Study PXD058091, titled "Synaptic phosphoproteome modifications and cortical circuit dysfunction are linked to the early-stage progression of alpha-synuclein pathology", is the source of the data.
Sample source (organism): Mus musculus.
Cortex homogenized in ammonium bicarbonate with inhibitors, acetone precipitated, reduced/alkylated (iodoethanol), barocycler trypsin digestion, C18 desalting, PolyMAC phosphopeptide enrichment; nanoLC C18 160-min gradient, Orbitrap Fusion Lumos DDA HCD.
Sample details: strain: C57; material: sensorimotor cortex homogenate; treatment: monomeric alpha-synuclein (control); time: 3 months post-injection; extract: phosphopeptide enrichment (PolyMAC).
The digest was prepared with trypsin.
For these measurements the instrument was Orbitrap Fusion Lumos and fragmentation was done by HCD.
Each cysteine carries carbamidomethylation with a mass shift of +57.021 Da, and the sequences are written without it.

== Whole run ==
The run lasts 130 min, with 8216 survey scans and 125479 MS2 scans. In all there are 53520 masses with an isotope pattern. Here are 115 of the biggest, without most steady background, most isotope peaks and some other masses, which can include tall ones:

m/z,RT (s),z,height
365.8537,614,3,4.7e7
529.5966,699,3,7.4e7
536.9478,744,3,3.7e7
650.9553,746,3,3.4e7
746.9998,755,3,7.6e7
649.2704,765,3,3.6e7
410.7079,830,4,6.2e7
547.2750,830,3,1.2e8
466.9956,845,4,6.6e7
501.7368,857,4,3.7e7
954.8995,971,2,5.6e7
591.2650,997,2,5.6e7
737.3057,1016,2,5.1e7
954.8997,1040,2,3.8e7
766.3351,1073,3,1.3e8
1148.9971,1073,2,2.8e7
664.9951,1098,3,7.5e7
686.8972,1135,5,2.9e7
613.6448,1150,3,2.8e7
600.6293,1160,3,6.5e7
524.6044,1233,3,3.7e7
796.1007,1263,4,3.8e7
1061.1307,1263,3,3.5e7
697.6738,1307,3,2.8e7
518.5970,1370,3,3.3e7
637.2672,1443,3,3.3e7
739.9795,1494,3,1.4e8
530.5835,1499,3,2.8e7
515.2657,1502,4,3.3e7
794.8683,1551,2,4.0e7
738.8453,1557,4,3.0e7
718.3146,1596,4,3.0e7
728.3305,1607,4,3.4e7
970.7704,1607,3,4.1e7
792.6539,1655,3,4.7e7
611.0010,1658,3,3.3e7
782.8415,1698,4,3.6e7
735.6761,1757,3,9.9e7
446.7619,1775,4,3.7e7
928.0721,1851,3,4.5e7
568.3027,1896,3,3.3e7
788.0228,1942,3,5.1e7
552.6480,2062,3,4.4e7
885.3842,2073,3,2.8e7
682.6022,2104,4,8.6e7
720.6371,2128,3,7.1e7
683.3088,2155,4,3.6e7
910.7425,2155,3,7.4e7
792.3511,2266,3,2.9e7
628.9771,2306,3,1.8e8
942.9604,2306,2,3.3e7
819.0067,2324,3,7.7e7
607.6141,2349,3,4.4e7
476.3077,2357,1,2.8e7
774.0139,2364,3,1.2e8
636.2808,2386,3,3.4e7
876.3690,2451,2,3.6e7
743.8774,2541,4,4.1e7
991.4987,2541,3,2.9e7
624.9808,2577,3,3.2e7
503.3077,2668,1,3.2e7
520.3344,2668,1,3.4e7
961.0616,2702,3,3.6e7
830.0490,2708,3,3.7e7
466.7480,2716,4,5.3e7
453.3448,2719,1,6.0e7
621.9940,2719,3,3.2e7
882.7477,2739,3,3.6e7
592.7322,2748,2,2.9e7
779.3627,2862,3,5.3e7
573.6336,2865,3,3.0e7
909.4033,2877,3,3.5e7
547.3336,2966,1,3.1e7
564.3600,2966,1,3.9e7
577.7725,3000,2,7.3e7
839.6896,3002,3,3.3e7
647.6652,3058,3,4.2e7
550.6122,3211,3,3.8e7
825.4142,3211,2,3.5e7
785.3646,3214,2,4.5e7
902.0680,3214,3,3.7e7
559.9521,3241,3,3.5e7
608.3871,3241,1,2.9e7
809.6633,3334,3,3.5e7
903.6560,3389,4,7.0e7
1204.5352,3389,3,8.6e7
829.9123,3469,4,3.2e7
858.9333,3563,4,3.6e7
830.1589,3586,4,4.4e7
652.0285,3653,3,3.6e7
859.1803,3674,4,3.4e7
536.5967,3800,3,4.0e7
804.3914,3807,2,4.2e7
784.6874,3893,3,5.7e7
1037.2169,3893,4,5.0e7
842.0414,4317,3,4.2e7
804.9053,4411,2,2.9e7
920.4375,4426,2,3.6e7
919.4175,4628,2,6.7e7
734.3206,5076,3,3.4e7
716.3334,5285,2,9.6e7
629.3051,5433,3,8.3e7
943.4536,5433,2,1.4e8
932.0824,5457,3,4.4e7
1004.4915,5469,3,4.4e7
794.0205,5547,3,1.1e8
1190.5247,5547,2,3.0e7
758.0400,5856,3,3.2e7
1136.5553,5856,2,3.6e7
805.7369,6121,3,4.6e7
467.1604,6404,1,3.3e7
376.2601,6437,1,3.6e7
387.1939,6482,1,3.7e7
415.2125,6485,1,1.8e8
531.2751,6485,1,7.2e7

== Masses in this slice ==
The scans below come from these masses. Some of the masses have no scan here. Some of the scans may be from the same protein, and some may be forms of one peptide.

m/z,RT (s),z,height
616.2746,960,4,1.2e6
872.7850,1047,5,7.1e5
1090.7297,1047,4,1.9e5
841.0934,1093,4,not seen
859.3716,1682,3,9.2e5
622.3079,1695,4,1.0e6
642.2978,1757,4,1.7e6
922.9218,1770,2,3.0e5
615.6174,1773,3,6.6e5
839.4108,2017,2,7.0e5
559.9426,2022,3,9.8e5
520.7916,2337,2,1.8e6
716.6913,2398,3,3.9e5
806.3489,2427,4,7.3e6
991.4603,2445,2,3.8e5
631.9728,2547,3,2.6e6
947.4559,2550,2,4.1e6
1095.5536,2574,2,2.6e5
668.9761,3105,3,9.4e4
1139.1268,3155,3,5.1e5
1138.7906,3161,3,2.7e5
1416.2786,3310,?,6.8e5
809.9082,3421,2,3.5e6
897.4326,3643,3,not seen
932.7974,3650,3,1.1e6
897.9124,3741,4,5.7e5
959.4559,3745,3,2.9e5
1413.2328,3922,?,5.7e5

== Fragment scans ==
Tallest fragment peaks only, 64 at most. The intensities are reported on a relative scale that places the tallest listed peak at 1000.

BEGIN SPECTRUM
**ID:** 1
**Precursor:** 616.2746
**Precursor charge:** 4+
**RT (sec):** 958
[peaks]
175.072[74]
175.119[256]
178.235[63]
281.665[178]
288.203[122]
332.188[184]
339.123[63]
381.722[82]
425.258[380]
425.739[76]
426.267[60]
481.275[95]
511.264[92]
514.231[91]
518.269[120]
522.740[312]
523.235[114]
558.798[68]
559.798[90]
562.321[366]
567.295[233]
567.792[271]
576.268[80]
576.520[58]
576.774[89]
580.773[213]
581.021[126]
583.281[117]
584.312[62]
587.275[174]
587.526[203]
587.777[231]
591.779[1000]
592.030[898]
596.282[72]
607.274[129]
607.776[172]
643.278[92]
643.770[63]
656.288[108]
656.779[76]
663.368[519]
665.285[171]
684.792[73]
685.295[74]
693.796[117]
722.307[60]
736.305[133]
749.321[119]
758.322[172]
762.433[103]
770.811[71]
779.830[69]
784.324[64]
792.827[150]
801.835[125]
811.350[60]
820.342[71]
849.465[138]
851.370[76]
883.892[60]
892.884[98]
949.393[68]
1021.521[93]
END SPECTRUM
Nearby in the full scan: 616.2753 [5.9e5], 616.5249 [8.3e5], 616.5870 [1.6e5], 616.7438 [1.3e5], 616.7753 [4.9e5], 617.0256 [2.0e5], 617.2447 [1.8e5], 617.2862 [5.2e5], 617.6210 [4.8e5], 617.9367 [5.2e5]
What each peak is:
| m/z | ion |
|---|---|
| 175.12 | y1 |
| 288.20 | y2 |
| 425.26 | y3 |
| 562.32 | y4 |
| 281.67 | y4^2+ |
| 663.37 | y5 |
| 332.19 | y5^2+ |
| 762.43 | y6 |
| 381.72 | y6^2+ |
| 849.47 | y7 |
| 518.27 | y9^2+ |
| 522.74 | b8^2+ |
| 607.78 | b10-H3PO4^2+ |
| 665.29 | b11-H3PO4^2+ |
| 693.80 | b12-H3PO4^2+ |
| 758.32 | b13-H3PO4^2+ |
| 801.84 | b14-H3PO4^2+ |
| 851.37 | b15-H3PO4^2+ |
| 591.78 | precursor-H3PO4^4+ |
| 592.03 | precursor-H3PO4^4+ M+1 |
Possible identities:
* ERREEQTDTS(+79.97)DGESVTHHIR, probability 50%
* ERREEQTDT(+79.97)SDGESVTHHIR, probability 45%
* ERREEQT(+79.97)DTSDGESVTHHIR, probability 5%
Localization is not certain.

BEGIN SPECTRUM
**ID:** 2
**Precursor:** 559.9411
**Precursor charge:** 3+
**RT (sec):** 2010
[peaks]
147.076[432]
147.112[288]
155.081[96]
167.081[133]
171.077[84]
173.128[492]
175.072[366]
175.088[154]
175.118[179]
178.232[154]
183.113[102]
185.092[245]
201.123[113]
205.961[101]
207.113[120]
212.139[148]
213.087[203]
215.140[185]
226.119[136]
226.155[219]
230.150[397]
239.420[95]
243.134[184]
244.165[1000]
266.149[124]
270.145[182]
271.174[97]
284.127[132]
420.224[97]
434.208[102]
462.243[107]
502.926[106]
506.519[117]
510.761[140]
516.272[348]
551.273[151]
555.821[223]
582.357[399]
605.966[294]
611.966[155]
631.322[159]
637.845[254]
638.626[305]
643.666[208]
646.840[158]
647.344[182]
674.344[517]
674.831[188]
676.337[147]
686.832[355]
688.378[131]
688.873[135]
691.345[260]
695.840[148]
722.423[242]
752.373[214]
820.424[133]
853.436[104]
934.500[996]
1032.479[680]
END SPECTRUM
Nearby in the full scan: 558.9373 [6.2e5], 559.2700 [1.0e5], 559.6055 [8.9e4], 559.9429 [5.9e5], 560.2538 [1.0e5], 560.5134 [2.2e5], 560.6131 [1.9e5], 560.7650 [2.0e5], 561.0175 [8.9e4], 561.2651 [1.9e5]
What each peak is:
| m/z | ion |
|---|---|
| 147.11 | y1 |
| 244.17 | y2 |
| 582.36 | y5 |
| 1032.48 | y9 |
| 631.32 | y11^2+ |
| 695.84 | y12^2+ |
| 752.37 | y13^2+ |
| 175.07 | b2 |
| 226.16 | y2-H2O |
| 722.42 | y7-H3PO4 |
| 934.50 | y9-H3PO4 |
| 646.84 | y12-H3PO4^2+ |
| 686.83 | y12-H2O^2+ |
| 270.15 | b3-H2O |
| 147.08 | a2 |
| 173.13 | internal SI-CO |
| 183.11 | internal SI-H2O |
| 185.09 | internal PD-CO |
| 201.12 | internal SI |
| 212.14 | internal TK-H2O |
| 213.09 | internal PD |
| 215.14 | internal IE-CO |
| 226.12 | internal PQ |
| 230.15 | internal TK |
| 243.13 | internal IE |
| 284.13 | internal PDA |
| 647.34 | y12-H3PO4^2+ M+1 |
Possible identities:
* SSIETKPDAS(+79.97)PQLPK, probability 99%

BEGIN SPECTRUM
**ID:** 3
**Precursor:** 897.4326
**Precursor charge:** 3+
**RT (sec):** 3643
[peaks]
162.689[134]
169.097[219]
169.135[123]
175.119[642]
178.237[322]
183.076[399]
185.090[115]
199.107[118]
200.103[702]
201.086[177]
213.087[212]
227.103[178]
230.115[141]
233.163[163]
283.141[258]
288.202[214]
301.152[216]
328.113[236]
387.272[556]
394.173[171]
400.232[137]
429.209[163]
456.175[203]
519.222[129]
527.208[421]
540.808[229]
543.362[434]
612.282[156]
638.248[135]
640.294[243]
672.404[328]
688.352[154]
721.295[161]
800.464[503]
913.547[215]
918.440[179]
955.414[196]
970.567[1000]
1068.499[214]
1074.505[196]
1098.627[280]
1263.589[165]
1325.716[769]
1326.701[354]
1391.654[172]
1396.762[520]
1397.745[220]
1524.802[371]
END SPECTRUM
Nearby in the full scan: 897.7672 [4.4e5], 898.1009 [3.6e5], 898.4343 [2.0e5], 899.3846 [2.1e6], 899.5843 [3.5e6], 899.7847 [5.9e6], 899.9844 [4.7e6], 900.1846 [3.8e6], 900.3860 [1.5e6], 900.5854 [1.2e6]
What each peak is:
| m/z | ion |
|---|---|
| 175.12 | y1 |
| 387.27 | y3 |
| 543.36 | y5 |
| 672.40 | y6 |
| 800.46 | y7 |
| 913.55 | y8 |
| 970.57 | y9 |
| 1098.63 | y10 |
| 200.10 | b2 |
| 301.15 | b3 |
| 429.21 | b4 |
| 955.41 | b9 |
| 1068.50 | b10 |
| 540.81 | y10-H2O^2+ |
| 1325.72 | y13-H3PO4 |
| 1396.76 | y14-H3PO4 |
| 1524.80 | y15-H3PO4 |
| 1074.51 | y20-NH3^2+ |
| 183.08 | b2-NH3 |
| 283.14 | b3-H2O |
| 185.09 | internal PD-CO |
| 213.09 | internal PD |
| 230.12 | internal QT |
| 328.11 | internal PDD |
| 456.18 | internal QPDD |
| 527.21 | internal PDDQA |
| 640.29 | internal PDDQAI |
Possible identities:
* AQTQPDDQAIQAGS(+79.97)TQGLQEGVLVR, probability 65%
* AQTQPDDQAIQAGST(+79.97)QGLQEGVLVR, probability 30%
Localization is not certain.

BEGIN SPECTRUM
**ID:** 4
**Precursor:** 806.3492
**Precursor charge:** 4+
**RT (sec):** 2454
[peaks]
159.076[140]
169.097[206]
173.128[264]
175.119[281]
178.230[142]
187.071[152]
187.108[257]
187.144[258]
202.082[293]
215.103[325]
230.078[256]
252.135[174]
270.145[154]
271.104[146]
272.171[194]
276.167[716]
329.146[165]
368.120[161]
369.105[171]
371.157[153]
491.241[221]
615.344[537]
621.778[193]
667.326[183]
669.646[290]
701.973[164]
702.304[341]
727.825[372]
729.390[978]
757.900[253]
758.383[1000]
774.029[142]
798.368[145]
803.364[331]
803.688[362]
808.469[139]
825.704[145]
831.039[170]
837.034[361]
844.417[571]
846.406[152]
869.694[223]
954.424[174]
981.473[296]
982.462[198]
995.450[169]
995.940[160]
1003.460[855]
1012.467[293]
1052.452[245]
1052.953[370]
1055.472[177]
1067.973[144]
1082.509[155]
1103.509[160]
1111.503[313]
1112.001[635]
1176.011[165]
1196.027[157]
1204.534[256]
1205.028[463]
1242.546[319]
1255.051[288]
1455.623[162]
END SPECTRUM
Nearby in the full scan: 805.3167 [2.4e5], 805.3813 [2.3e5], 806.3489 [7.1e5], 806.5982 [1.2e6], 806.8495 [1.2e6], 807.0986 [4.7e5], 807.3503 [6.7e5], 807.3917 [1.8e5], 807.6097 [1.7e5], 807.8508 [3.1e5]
What each peak is:
| m/z | ion |
|---|---|
| 175.12 | y1 |
| 276.17 | y2 |
| 615.34 | y5 |
| 729.39 | y6 |
| 844.42 | y7 |
| 981.47 | y8 |
| 491.24 | y8^2+ |
| 1082.51 | y9 |
| 1242.55 | y10 |
| 621.78 | y10^2+ |
| 727.83 | y12^2+ |
| 1052.45 | y17^2+ |
| 701.97 | y17^3+ |
| 869.69 | y22^3+ |
| 215.10 | b2 |
| 329.15 | b3 |
| 1003.46 | y17-H3PO4^2+ |
| 1067.97 | y18-H3PO4^2+ |
| 1111.50 | y19-H3PO4^2+ |
| 1176.01 | y20-H3PO4^2+ |
| 1204.53 | y21-H3PO4^2+ |
| 1255.05 | y22-H3PO4^2+ |
| 187.11 | a2 |
| 159.08 | internal TG |
| 187.07 | internal GE |
| 202.08 | internal NS |
| 230.08 | internal DN |
| 702.30 | y17^3+ M+1 |
| 1052.95 | y17^2+ M+1 |
| 1112.00 | y19-H3PO4^2+ M+1 |
| 1205.03 | y21-H3PO4^2+ M+1 |
Possible identities:
* VDNSSLTGESEPQTRS(+79.97)PDCTHDNPLETR, probability 80%
* VDNSSLTGESEPQT(+79.97)RSPDCTHDNPLETR, probability 15%
Localization is not certain.

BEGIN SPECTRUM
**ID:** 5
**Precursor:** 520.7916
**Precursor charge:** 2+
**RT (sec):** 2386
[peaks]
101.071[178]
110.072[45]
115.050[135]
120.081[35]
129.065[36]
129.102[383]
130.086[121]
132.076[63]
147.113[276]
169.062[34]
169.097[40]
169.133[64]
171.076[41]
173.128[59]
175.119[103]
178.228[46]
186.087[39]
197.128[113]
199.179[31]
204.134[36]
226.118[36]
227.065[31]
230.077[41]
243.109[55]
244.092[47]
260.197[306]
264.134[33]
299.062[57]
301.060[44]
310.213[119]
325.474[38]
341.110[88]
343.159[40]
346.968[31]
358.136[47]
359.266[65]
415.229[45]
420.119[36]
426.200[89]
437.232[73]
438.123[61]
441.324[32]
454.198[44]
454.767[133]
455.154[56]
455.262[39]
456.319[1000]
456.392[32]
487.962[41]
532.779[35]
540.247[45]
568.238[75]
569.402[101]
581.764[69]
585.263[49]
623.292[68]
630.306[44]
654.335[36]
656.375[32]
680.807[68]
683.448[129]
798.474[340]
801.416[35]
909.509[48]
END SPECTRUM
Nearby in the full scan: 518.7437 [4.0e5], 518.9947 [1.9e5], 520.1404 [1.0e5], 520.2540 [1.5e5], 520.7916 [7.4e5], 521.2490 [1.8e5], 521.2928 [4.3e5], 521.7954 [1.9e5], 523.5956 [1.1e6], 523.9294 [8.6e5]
What each peak is:
| m/z | ion |
|---|---|
| 147.11 | y1 |
| 260.20 | y2 |
| 359.27 | y3 |
| 456.32 | y4 |
| 569.40 | y5 |
| 683.45 | y6 |
| 798.47 | y7 |
| 115.05 | b2 |
| 243.11 | b3 |
| 358.14 | b4 |
| 585.26 | b6 |
| 129.10 | y1-H2O |
| 130.09 | y1-NH3 |
| 909.51 | y8-NH3 |
| 454.77 | y8-H2O^2+ |
| 341.11 | b4-NH3 |
| 455.15 | b5-NH3 |
| 568.24 | b6-NH3 |
| 169.13 | internal PV-CO |
| 186.09 | internal GQ |
| 197.13 | internal PV |
| 230.08 | internal DN |
| 244.09 | internal QD |
| 310.21 | internal IPV |
| 343.16 | internal DNI |
| 101.07 | immonium Q |
Possible identities:
* GGQDNIPVLK, probability 99%

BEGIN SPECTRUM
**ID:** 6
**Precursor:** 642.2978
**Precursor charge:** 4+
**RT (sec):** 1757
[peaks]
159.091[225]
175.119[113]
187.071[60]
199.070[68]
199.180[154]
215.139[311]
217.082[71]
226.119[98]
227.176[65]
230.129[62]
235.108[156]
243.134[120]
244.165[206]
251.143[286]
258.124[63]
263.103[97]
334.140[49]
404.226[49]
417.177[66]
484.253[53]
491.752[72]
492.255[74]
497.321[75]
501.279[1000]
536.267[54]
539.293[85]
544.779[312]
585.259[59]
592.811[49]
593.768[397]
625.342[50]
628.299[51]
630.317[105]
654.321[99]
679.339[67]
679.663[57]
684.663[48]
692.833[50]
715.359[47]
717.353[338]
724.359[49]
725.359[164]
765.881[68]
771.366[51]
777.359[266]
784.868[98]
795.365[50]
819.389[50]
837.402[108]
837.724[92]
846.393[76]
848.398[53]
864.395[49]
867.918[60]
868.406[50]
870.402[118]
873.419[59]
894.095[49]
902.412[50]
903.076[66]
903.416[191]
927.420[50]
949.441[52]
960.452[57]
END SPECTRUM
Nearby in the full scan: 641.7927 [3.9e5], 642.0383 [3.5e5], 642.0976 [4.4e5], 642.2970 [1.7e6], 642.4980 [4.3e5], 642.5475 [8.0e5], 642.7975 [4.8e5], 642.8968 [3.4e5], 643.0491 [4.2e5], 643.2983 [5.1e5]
What each peak is:
| m/z | ion |
|---|---|
| 175.12 | y1 |
| 404.23 | y3 |
| 501.28 | y4 |
| 251.14 | y4^2+ |
| 630.32 | y5 |
| 717.35 | y6 |
| 846.39 | y7 |
| 903.42 | y8 |
| 227.18 | b2 |
| 484.25 | y4-NH3 |
| 199.18 | a2 |
Possible identities:
* IISAHGCKVDNSS(+79.97)LTGESEPQTR, probability 35%
* IISAHGCKVDNS(+79.97)SLTGESEPQTR, probability 25%
* IISAHGCKVDNSSLT(+79.97)GESEPQTR, probability 15%
* IIS(+79.97)AHGCKVDNSSLTGESEPQTR, probability 15%
Localization is not certain.

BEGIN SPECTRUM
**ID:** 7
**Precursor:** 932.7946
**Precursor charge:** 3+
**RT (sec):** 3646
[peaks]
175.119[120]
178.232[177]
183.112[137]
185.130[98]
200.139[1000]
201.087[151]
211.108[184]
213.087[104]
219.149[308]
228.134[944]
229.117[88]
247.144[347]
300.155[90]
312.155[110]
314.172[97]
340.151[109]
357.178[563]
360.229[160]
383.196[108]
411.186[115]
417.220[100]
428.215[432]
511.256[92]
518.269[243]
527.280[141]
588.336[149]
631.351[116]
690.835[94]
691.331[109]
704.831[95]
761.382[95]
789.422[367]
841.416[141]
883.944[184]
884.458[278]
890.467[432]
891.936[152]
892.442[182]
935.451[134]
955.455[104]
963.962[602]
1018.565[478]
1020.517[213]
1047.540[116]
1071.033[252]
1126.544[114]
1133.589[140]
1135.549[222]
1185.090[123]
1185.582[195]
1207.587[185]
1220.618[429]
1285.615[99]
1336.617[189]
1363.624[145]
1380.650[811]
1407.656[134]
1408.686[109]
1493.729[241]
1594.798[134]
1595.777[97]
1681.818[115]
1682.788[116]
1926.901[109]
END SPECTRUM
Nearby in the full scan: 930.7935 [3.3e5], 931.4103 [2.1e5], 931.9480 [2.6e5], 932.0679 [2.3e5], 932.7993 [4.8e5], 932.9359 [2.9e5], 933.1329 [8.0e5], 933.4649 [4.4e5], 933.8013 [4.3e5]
What each peak is:
| m/z | ion |
|---|---|
| 175.12 | y1 |
| 417.22 | y3 |
| 518.27 | y4 |
| 631.35 | y5 |
| 789.42 | y7 |
| 890.47 | y8 |
| 1018.57 | y9 |
| 1133.59 | y10 |
| 1220.62 | y11 |
| 1380.65 | y12 |
| 690.84 | y12^2+ |
| 1493.73 | y13 |
| 1594.80 | y14 |
| 1681.82 | y15 |
| 841.42 | y15^2+ |
| 891.94 | y16^2+ |
| 935.45 | y17^2+ |
| 1926.90 | y18 |
| 963.96 | y18^2+ |
| 1020.52 | y19^2+ |
| 1071.03 | y20^2+ |
| 1135.55 | y21^2+ |
| 1185.09 | y22^2+ |
| 228.13 | b2 |
| 357.18 | b3 |
| 428.22 | b4 |
| 527.28 | b5 |
| 1363.62 | y12-NH3 |
| 955.46 | y18-NH3^2+ |
| 1126.54 | y21-H2O^2+ |
| 211.11 | b2-NH3 |
| 340.15 | b3-NH3 |
| 411.19 | b4-NH3 |
| 1185.58 | b12-NH3 |
| 1285.62 | b13-H2O |
| 200.14 | a2 |
| 201.09 | internal EA |
| 229.12 | internal VE |
| 300.16 | internal EAV |
| 314.17 | internal LEA |
| 691.33 | y12^2+ M+1 |
| 892.44 | y16^2+ M+1 |
Possible identities:
* NLEAVETLGSTSTICSDKTGTLTQNR, probability 99%

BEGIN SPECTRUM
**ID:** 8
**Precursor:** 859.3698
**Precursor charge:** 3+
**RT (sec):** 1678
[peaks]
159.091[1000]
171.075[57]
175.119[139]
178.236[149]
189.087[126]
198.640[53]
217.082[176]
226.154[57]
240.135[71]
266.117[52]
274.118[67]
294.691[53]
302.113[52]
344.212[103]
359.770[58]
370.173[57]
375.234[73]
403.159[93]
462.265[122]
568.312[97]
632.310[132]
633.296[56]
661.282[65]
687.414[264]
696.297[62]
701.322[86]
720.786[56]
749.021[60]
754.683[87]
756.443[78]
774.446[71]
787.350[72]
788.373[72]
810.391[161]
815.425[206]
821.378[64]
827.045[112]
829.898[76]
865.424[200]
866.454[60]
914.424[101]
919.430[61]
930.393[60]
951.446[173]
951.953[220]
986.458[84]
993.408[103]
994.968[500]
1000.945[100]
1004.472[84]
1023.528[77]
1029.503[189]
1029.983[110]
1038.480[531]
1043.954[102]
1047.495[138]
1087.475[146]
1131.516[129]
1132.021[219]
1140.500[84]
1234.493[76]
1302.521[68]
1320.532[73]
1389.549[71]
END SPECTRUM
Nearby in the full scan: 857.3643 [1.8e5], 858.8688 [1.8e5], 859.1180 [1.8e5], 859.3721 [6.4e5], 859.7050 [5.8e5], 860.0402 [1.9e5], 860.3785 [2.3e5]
What each peak is:
| m/z | ion |
|---|---|
| 175.12 | y1 |
| 375.23 | y3 |
| 462.27 | y4 |
| 687.41 | y6 |
| 344.21 | y6^2+ |
| 774.45 | y7 |
| 914.42 | y17^2+ |
| 1043.95 | y20^2+ |
| 1087.48 | y21^2+ |
| 217.08 | b2 |
| 403.16 | b3 |
| 756.44 | y7-H2O |
| 829.90 | y16-H3PO4^2+ |
| 865.42 | y17-H3PO4^2+ |
| 951.45 | y19-H3PO4^2+ |
| 994.97 | y20-H3PO4^2+ |
| 1038.48 | y21-H3PO4^2+ |
| 1131.52 | y22-H3PO4^2+ |
| 189.09 | a2 |
| 226.15 | internal PK |
| 274.12 | internal WS |
| 302.11 | internal DW |
| 159.09 | immonium W |
| 951.95 | y19-H3PO4^2+ M+1 |
| 1132.02 | y22-H3PO4^2+ M+1 |
Possible identities:
* TDWSSGDASRPSS(+79.97)DSADSPKSSLR, probability 25%
* TDWSSGDASRPSSDS(+79.97)ADSPKSSLR, probability 20%
* TDWSSGDASRPS(+79.97)SDSADSPKSSLR, probability 20%
* TDWSSGDAS(+79.97)RPSSDSADSPKSSLR, probability 20%
Localization is not certain.

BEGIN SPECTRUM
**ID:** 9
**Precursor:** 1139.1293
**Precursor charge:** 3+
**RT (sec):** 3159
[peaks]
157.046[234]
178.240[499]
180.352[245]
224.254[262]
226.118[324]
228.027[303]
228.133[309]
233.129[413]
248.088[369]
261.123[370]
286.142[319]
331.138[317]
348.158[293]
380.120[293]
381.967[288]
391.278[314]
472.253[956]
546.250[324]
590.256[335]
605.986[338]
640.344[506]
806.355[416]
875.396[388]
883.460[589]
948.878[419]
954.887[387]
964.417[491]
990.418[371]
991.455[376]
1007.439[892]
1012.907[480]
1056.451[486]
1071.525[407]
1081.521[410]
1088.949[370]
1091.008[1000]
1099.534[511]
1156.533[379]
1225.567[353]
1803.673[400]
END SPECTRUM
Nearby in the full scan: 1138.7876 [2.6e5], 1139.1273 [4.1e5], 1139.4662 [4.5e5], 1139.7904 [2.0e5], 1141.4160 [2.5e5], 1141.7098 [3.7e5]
What each peak is:
| m/z | ion |
|---|---|
| 248.09 | y2 |
| 546.25 | y5 |
| 1007.44 | y9 |
| 472.25 | b4 |
| 640.34 | b6 |
| 883.46 | b8 |
| 590.26 | b10^2+ |
| 990.42 | y9-NH3 |
| 1081.52 | b10-H3PO4 |
| 1225.57 | b12-H3PO4 |
| 948.88 | b18-NH3^2+ |
| 1012.91 | b19-H2O^2+ |
| 286.14 | internal GLD |
| 348.16 | internal PYS |
Possible identities:
* SLDRPAKDS(+79.97)EGSSDSDADELAT(+79.97)PYSNQGLDN picked at isotope +1, probability 25%
* SLDRPAKDSEGSSDS(+79.97)DADELAT(+79.97)PYSNQGLDN picked at isotope +1, probability 15%
* SLDRPAKDSEGS(+79.97)SDSDADELAT(+79.97)PYSNQGLDN picked at isotope +1, probability 15%
* SLDRPAKDSEGSS(+79.97)DSDADELAT(+79.97)PYSNQGLDN picked at isotope +1, probability 15%
Localization is not certain.

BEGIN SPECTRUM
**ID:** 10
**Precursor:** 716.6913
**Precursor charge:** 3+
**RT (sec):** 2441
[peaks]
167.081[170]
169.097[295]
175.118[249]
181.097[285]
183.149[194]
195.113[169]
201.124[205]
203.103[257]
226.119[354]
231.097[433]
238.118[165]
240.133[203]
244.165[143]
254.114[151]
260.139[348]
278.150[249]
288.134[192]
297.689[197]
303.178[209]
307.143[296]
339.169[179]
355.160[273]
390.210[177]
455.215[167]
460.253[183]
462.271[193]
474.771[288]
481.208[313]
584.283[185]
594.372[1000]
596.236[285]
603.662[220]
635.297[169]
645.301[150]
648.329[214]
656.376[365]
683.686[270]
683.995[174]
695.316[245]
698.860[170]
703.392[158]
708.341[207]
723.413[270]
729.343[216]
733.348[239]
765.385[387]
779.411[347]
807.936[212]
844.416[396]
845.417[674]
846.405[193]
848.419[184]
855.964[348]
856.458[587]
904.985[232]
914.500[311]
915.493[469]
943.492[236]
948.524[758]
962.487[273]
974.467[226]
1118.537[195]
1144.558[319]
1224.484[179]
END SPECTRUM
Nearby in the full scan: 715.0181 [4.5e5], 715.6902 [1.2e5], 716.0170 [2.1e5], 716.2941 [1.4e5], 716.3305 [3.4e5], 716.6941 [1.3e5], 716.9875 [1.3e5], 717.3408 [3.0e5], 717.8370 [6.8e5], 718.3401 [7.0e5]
What each peak is:
| m/z | ion |
|---|---|
| 175.12 | y1 |
| 594.37 | y5 |
| 297.69 | y5^2+ |
| 723.41 | y6 |
| 948.52 | y8 |
| 474.77 | y8^2+ |
| 855.96 | y16^2+ |
| 339.17 | b4-H3PO4 |
| 733.35 | b8-H3PO4 |
| 683.69 | precursor-H3PO4^3+ |
| 355.16 | internal PQE |
Possible identities:
* SAT(+79.97)PPPAEPASLPQEPPKPR picked at isotope +1, probability 40%
* S(+79.97)ATPPPAEPASLPQEPPKPR picked at isotope +1, probability 25%
* SATPPPAEPAS(+79.97)LPQEPPKPR picked at isotope +1, probability 5%
Localization is not certain.

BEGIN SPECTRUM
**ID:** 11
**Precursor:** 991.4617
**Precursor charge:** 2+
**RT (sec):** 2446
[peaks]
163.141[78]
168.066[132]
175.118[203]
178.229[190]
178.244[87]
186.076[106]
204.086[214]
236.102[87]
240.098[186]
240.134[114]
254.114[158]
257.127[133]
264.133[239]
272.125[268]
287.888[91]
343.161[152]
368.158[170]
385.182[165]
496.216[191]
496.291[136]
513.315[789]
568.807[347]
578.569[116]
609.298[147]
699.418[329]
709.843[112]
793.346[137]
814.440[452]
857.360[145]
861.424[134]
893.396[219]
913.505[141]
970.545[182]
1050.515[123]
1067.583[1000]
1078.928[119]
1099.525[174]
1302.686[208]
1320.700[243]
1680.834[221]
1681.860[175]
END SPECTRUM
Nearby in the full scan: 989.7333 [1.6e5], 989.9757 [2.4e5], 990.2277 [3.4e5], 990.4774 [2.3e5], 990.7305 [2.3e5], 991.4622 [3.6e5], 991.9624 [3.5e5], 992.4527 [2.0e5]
What each peak is: -
Possible identities: unassigned

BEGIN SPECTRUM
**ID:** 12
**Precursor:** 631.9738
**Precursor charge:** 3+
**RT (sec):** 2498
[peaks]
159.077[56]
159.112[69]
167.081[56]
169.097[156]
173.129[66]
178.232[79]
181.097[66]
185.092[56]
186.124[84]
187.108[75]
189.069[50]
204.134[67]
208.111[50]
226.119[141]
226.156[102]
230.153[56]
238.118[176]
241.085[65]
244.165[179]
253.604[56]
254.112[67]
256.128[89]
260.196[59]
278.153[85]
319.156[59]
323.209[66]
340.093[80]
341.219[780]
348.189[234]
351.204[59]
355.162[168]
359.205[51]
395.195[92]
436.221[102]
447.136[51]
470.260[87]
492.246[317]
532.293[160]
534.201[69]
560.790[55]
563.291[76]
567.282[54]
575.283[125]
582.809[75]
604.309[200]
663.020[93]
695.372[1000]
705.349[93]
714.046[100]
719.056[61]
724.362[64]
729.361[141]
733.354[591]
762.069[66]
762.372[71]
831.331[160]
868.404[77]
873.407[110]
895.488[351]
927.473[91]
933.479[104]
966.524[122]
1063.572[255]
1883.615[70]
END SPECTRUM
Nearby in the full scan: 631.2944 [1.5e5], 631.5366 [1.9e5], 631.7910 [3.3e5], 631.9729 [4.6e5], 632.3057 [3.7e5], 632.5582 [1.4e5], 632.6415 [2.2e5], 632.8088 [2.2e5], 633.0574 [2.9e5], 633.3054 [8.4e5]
What each peak is:
| m/z | ion |
|---|---|
| 244.17 | y2 |
| 341.22 | y3 |
| 470.26 | y4 |
| 695.37 | y6 |
| 348.19 | y6^2+ |
| 895.49 | y8 |
| 966.52 | y9 |
| 1063.57 | y10 |
| 532.29 | y10^2+ |
| 159.08 | b2 |
| 340.09 | b3 |
| 534.20 | b5 |
| 831.33 | b8 |
| 226.16 | y2-H2O |
| 323.21 | y3-H2O |
| 436.22 | b5-H3PO4 |
| 604.31 | b7-H3PO4 |
| 733.35 | b8-H3PO4 |
| 169.10 | internal PA |
| 226.12 | internal PQ |
| 238.12 | internal PAS-H2O |
| 256.13 | internal PAS |
| 355.16 | internal PQE |
| 395.20 | internal PPAE |
| 492.25 | internal PPPAE |
Possible identities:
* SAT(+79.97)PPPAEPASLPQEPPK, probability 90%
* S(+79.97)ATPPPAEPASLPQEPPK, probability 10%
Localization is not certain.

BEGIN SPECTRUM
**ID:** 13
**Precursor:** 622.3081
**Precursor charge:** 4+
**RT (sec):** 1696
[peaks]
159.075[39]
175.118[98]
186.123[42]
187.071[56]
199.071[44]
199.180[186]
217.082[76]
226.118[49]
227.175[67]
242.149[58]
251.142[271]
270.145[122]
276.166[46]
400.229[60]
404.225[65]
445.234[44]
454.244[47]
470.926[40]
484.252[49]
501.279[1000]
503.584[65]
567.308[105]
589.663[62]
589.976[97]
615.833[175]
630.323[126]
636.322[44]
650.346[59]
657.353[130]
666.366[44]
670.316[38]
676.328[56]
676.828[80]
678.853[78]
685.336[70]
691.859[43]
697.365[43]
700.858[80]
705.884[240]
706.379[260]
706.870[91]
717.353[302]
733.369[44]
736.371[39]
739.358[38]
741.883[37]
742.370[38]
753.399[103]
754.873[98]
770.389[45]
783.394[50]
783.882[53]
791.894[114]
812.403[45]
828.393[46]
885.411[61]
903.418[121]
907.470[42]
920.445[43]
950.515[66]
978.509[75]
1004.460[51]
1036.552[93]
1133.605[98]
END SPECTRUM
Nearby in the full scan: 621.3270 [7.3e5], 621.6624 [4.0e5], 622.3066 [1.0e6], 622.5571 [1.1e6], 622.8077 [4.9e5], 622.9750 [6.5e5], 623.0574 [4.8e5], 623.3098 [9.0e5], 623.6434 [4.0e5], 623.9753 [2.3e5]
What each peak is:
| m/z | ion |
|---|---|
| 175.12 | y1 |
| 276.17 | y2 |
| 404.23 | y3 |
| 501.28 | y4 |
| 251.14 | y4^2+ |
| 630.32 | y5 |
| 717.35 | y6 |
| 903.42 | y8 |
| 1004.46 | y9 |
| 227.18 | b2 |
| 739.36 | b7 |
| 685.34 | b13^2+ |
| 741.88 | b14^2+ |
| 885.41 | b17^2+ |
| 484.25 | y4-NH3 |
| 828.39 | y7-H2O |
| 676.33 | b13-H2O^2+ |
| 676.83 | b13-NH3^2+ |
| 733.37 | b14-NH3^2+ |
| 783.39 | b15-H2O^2+ |
| 783.88 | b15-NH3^2+ |
| 812.40 | b16-NH3^2+ |
| 920.45 | b18-NH3^2+ |
| 199.18 | a2 |
| 159.08 | internal SA |
| 187.07 | internal GE |
| 199.07 | internal ES-H2O |
| 217.08 | internal ES |
| 226.12 | internal PQ |
Possible identities:
* IISAHGCKVDNSSLTGESEPQTR, probability 99%

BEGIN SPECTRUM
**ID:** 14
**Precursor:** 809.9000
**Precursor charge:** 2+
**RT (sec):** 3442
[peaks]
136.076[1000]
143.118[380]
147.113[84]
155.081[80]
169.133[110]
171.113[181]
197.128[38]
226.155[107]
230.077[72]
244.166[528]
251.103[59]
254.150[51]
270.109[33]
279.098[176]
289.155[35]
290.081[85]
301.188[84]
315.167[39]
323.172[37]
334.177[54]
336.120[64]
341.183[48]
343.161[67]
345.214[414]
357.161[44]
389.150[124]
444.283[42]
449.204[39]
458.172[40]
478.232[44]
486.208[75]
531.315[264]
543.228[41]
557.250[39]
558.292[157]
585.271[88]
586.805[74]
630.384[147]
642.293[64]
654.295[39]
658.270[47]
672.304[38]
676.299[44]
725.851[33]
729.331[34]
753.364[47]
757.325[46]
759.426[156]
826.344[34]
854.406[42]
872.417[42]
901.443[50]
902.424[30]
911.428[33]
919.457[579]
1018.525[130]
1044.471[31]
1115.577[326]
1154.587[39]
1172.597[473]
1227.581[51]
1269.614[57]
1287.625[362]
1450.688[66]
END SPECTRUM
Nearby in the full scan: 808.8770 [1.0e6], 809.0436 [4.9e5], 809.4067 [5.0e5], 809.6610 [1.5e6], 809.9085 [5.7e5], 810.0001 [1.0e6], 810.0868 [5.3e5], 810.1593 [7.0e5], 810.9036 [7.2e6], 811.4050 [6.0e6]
What each peak is: -
Possible identities: none found

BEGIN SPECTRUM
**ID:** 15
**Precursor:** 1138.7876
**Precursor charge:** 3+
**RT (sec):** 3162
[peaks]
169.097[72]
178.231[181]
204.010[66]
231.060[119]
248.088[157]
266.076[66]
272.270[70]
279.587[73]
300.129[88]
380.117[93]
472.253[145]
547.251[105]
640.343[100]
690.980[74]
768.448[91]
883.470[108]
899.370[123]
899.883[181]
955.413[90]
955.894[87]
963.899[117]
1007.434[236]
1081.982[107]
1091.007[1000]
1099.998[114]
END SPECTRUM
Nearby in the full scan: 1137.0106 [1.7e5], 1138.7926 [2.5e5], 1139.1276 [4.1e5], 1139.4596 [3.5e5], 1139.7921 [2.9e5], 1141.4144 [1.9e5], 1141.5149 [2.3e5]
What each peak is: -
Possible identities: not identified

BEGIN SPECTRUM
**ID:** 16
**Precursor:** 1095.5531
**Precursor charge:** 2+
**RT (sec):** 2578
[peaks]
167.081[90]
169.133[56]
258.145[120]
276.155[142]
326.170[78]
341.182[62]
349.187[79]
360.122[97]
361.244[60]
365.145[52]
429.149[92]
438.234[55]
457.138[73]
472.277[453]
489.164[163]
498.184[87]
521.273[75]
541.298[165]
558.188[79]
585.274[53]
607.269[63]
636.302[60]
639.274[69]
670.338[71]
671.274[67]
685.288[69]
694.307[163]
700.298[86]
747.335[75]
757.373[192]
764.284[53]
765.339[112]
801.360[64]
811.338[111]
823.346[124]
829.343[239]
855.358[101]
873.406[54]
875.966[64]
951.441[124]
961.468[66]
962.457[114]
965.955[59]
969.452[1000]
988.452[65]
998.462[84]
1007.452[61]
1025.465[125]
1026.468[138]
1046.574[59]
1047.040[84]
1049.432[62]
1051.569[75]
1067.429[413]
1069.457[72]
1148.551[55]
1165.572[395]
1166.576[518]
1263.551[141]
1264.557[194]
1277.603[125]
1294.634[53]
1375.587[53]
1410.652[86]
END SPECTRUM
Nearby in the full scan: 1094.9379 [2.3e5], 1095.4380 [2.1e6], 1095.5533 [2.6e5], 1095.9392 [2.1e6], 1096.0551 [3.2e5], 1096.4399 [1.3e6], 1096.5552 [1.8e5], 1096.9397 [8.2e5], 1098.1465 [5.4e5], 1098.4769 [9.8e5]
What each peak is:
| m/z | ion |
|---|---|
| 361.24 | y3 |
| 1148.55 | b12 |
| 965.96 | y18-H2O^2+ |
| 1046.57 | precursor-H3PO4^2+ |
Possible identities:
* IAGTPGTGGRLS(+79.97)PENNQVLTK, probability 40%
* IAGT(+79.97)PGTGGRLSPENNQVLTK, probability 15%
* IAGTPGT(+79.97)GGRLSPENNQVLTK, probability 10%
Localization is not certain.

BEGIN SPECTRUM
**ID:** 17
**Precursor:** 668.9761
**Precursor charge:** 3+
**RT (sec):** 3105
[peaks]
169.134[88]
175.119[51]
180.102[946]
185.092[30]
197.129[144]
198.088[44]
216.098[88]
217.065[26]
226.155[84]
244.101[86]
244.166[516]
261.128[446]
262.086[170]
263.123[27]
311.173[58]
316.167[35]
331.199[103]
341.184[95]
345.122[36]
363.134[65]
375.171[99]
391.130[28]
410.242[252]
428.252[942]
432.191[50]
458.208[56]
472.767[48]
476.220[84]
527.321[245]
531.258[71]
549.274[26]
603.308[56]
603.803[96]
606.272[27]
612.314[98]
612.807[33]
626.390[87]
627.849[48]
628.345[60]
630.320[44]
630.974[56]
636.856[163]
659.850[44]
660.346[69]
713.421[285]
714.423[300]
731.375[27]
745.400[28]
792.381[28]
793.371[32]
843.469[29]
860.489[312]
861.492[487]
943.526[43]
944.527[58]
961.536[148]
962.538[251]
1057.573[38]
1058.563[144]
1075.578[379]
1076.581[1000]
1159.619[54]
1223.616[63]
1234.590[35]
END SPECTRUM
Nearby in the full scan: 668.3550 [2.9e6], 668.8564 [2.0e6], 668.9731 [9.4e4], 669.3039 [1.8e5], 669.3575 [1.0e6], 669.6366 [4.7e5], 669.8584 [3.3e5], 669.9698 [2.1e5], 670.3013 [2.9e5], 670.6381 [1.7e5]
What each peak is: -
Possible identities: no peptide assigned

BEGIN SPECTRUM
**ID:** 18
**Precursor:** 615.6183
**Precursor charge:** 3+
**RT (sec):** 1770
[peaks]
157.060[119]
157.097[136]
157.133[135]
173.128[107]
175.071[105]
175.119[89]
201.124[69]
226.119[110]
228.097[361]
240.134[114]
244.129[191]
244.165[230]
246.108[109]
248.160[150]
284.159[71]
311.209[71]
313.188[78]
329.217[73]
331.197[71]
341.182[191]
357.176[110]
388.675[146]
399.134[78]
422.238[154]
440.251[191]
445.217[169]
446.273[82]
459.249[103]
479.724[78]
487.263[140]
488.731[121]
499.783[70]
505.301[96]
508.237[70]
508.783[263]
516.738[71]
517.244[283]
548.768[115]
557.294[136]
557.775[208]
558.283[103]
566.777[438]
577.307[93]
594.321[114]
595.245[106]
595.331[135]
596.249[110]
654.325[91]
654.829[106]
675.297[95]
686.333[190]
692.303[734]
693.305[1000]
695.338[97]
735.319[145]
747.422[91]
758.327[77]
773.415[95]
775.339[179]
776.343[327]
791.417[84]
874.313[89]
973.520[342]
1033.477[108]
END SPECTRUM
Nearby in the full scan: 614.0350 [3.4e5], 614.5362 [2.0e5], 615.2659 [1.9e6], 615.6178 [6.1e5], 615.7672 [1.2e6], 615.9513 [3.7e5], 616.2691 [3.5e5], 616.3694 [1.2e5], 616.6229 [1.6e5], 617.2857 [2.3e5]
What each peak is:
| m/z | ion |
|---|---|
| 248.16 | y2 |
| 505.30 | y4 |
| 747.42 | y6 |
| 973.52 | y8 |
| 487.26 | y8^2+ |
| 175.07 | b2 |
| 246.11 | b3 |
| 557.29 | y10-H3PO4^2+ |
| 735.32 | y12-NH3^2+ |
| 157.06 | b2-H2O |
| 228.10 | b3-H2O |
| 341.18 | b4-H2O |
Possible identities:
* SSAIQM(+15.99)GT(+79.97)PELEKETK, probability 90%

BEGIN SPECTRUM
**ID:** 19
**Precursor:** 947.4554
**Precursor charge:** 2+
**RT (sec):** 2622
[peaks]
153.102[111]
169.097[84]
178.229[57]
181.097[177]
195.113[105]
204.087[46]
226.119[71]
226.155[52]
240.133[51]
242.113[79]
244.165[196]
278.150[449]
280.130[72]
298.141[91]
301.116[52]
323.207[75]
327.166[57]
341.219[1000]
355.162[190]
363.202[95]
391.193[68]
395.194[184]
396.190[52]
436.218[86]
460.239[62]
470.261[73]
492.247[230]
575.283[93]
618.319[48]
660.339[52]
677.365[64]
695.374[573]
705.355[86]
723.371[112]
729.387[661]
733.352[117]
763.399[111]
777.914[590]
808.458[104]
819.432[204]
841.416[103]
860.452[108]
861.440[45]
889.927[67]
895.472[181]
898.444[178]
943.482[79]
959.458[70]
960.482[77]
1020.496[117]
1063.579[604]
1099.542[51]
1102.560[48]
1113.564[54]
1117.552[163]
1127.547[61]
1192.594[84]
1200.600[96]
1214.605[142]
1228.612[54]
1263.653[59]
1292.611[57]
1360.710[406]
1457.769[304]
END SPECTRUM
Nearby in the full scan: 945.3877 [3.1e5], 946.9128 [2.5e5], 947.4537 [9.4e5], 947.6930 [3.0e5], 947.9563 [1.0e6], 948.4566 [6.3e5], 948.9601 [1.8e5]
Same neutral mass as scan 12, in a different charge state, but 2 min later. Shared peaks include scan 12's y2, y3, y4, y6 and y10.
What each peak is:
| m/z | ion |
|---|---|
| 244.17 | y2 |
| 341.22 | y3 |
| 470.26 | y4 |
| 695.37 | y6 |
| 808.46 | y7 |
| 1063.58 | y10 |
| 1263.65 | y12 |
| 1360.71 | y13 |
| 1457.77 | y14 |
| 729.39 | y14^2+ |
| 777.91 | y15^2+ |
| 226.16 | y2-H2O |
| 323.21 | y3-H2O |
| 677.37 | y6-H2O |
| 819.43 | y16-H3PO4^2+ |
| 242.11 | b3-H3PO4 |
| 436.22 | b5-H3PO4 |
| 733.35 | b8-H3PO4 |
| 169.10 | internal PA |
| 195.11 | internal PP |
| 226.12 | internal PQ |
| 280.13 | internal PAE-H2O |
| 298.14 | internal PAE |
| 355.16 | internal PQE |
| 363.20 | internal PPPA |
| 395.19 | internal PPAE |
| 492.25 | internal PPPAE |
Possible identities:
* SAT(+79.97)PPPAEPASLPQEPPK, probability 90%
* S(+79.97)ATPPPAEPASLPQEPPK, probability 10%
Localization is not certain.

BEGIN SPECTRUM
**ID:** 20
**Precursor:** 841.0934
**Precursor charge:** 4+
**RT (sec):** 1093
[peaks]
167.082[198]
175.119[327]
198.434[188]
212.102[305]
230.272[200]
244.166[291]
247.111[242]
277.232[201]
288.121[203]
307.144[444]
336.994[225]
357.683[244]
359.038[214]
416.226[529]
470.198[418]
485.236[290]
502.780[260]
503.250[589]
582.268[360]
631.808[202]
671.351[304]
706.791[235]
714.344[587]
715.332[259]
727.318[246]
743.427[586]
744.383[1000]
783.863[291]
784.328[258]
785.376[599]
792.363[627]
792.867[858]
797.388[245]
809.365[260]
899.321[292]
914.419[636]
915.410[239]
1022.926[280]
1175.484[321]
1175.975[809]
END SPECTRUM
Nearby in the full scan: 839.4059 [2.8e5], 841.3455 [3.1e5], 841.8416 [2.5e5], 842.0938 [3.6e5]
What each peak is:
| m/z | ion |
|---|---|
| 307.14 | y2 |
| 582.27 | y4 |
| 503.25 | b5 |
| 714.34 | b7 |
| 785.38 | b8 |
| 914.42 | b9 |
| 470.20 | y7-H2O^2+ |
| 1175.48 | y21-H3PO4^2+ |
| 485.24 | b5-H2O |
| 288.12 | internal AES |
Possible identities:
* KAESSPNAEPSDEGNSREHS(+79.97)AGSCTNFQCK, probability 20%
* KAESSPNAEPSDEGNSREHSAGS(+79.97)CTNFQCK, probability 10%
* KAESSPNAEPSDEGNSREHSAGSCT(+79.97)NFQCK, probability 10%
* KAESSPNAEPSDEGNS(+79.97)REHSAGSCTNFQCK, probability 5%
Localization is not certain.

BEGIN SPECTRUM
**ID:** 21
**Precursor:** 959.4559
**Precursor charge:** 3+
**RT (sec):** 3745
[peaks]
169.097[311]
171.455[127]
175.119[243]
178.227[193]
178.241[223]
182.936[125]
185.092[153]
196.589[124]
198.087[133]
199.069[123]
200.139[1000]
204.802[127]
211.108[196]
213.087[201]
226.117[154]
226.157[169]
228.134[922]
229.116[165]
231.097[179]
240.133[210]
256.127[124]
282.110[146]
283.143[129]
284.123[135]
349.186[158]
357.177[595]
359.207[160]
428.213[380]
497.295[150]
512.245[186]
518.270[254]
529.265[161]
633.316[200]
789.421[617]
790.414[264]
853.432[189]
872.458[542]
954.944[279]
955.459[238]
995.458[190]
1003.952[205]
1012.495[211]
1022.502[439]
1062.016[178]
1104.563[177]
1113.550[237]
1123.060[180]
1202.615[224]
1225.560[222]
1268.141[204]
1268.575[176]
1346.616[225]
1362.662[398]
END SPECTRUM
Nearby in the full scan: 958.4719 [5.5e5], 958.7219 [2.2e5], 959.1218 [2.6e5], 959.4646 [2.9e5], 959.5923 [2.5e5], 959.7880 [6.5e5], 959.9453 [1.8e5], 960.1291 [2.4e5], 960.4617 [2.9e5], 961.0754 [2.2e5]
Against scan 7, the neutral mass is about 79.98 Da heavier. Recurring here: scan 7's b2, b3, b4, y1, y4 and y7. Shifted by that mass, divided by the ion's charge: scan 7's y18^2+ to 1003.95.
What each peak is:
| m/z | ion |
|---|---|
| 175.12 | y1 |
| 518.27 | y4 |
| 789.42 | y7 |
| 1003.95 | y18^2+ |
| 228.13 | b2 |
| 357.18 | b3 |
| 428.21 | b4 |
| 872.46 | y8-H3PO4 |
| 1202.62 | y11-H3PO4 |
| 1062.02 | y20-H3PO4^2+ |
| 211.11 | b2-NH3 |
| 853.43 | b8-NH3 |
| 200.14 | a2 |
| 213.09 | internal ET-H2O |
| 229.12 | internal VE |
| 231.10 | internal ET |
Possible identities:
* NLEAVETLGSTSTICSDKT(+79.97)GTLTQNR, probability 75%
* NLEAVETLGSTSTICSDKTGT(+79.97)LTQNR, probability 10%
Localization is not certain.

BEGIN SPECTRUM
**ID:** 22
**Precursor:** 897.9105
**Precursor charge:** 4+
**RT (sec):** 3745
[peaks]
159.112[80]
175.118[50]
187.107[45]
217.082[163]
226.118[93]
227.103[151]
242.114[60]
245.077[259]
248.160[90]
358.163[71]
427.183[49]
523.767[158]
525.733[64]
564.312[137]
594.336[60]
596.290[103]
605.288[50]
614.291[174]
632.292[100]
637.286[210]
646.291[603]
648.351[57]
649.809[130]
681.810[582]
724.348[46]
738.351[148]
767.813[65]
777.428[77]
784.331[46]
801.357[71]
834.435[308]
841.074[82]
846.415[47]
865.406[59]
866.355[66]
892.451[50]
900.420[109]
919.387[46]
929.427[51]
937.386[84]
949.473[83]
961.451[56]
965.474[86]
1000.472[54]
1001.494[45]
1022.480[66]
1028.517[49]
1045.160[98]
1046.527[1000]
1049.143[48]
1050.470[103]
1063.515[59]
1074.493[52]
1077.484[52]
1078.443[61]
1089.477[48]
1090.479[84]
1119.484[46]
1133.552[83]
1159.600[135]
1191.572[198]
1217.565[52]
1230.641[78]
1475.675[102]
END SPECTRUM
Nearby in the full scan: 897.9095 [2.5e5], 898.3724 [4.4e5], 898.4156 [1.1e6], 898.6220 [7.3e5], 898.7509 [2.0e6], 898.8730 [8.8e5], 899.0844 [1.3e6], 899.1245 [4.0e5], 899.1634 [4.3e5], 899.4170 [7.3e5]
What each peak is:
| m/z | ion |
|---|---|
| 248.16 | y2 |
| 648.35 | y6 |
| 1133.55 | y10 |
| 900.42 | y25^3+ |
| 929.43 | y26^3+ |
| 1077.48 | y30^3+ |
| 245.08 | b2 |
| 358.16 | b3 |
| 801.36 | b15^2+ |
| 427.18 | b4-H2O |
| 784.33 | b7-H2O |
| 217.08 | a2 |
Possible identities:
* DELSLEDSSRGESPVTADVSRGS(+79.97)PECVGLTETK picked at isotope +1, probability 25%
* DELSLEDSSRGES(+79.97)PVTADVSRGSPECVGLTETK picked at isotope +1, probability 20%
* DELS(+79.97)LEDSSRGESPVTADVSRGSPECVGLTETK picked at isotope +1, probability 15%
* DELSLEDSSRGESPVTADVS(+79.97)RGSPECVGLTETK picked at isotope +1, probability 5%
Localization is not certain.

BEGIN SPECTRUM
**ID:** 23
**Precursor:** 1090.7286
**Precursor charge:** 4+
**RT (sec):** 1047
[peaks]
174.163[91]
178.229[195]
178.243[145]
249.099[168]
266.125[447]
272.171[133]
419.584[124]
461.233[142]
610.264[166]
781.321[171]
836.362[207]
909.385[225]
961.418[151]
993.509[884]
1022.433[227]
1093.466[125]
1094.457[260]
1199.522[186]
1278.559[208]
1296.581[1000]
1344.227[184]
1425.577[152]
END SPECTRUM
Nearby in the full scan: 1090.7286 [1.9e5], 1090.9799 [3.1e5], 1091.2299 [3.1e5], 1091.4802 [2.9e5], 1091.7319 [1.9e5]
What each peak is:
| m/z | ion |
|---|---|
| 461.23 | y4 |
| 961.42 | y8 |
| 1199.52 | y10 |
| 1296.58 | y11 |
| 266.13 | b2 |
| 610.26 | b5 |
| 781.32 | b7 |
| 909.39 | b8 |
| 1094.46 | b10 |
| 1425.58 | b13 |
| 1278.56 | y11-H2O |
| 249.10 | b2-NH3 |
Possible identities:
* HQSEQGNQGQESDSEAEGEDKAAGSKEHIPHTEQQDQEGK, probability 90%

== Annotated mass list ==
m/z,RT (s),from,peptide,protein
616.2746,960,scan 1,ERREEQTDTS(+79.97)DGESVTHHIR (site uncertain),Gnl1
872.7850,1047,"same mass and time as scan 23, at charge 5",HQSEQGNQGQESDSEAEGEDKAAGSKEHIPHTEQQDQEGK,Sparcl1
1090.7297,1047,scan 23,HQSEQGNQGQESDSEAEGEDKAAGSKEHIPHTEQQDQEGK,Sparcl1
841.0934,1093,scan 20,KAESSPNAEPSDEGNSREHS(+79.97)AGSCTNFQCK (only a guess),"Sparcl1, if the peptide is right"
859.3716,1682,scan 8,TDWSSGDASRPSS(+79.97)DSADSPKSSLR (only a guess),"Arhgef12, if the peptide is right"
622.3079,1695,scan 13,IISAHGCKVDNSSLTGESEPQTR,Atp1a3
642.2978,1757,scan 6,IISAHGCKVDNSS(+79.97)LTGESEPQTR (site uncertain),Atp1a3
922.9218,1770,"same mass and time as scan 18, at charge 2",SSAIQM(+15.99)GT(+79.97)PELEKETK,Akap5
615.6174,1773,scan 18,SSAIQM(+15.99)GT(+79.97)PELEKETK,Akap5
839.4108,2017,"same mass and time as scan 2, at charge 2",SSIETKPDAS(+79.97)PQLPK,Gramd1b
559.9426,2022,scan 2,SSIETKPDAS(+79.97)PQLPK,Gramd1b
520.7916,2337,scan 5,GGQDNIPVLK,Atp1a3
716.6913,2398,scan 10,SAT(+79.97)PPPAEPASLPQEPPKPR picked at isotope +1 (only a guess),"G3bp2, if the peptide is right"
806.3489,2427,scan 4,VDNSSLTGESEPQTRS(+79.97)PDCTHDNPLETR (site uncertain),Atp1a3
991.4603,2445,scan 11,no label,-
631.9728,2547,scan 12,SAT(+79.97)PPPAEPASLPQEPPK (site uncertain),G3bp2
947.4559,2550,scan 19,SAT(+79.97)PPPAEPASLPQEPPK (site uncertain),G3bp2
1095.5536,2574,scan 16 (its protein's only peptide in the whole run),IAGTPGTGGRLS(+79.97)PENNQVLTK (only a guess),"Taf12, if the peptide is right (rests on one peptide)"
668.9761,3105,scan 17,no label,-
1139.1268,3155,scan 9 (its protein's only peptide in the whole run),SLDRPAKDS(+79.97)EGSSDSDADELAT(+79.97)PYSNQGLDN picked at isotope +1 (only a guess),"Evi5l, if the peptide is right (rests on one peptide)"
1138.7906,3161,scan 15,no label,-
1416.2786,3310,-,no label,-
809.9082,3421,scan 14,no label,-
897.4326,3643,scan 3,AQTQPDDQAIQAGS(+79.97)TQGLQEGVLVR (site uncertain),Akap5
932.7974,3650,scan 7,NLEAVETLGSTSTICSDKTGTLTQNR,Atp1a3 (or a close relative)
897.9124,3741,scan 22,DELSLEDSSRGESPVTADVSRGS(+79.97)PECVGLTETK picked at isotope +1 (only a guess),"Stim2, if the peptide is right"
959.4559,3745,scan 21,NLEAVETLGSTSTICSDKT(+79.97)GTLTQNR (site uncertain),Atp1a3 (or a close relative)
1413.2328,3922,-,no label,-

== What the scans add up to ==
- Scans 3 and 18: 2 peptides of A-kinase anchor protein 5 (Akap5, D3YVF0). These scans cover residues 158-182 and 213-228 of its 745 residues.
- Scans 4, 5, 6, 7, 13 and 21: 4 peptides of Sodium/potassium-transporting ATPase subunit alpha-3 (Atp1a3, Q6PIC6). These scans cover residues 195-230, 350-375 and 425-434 of its 1013 residues. 1 of the peptides could also come from a close relative.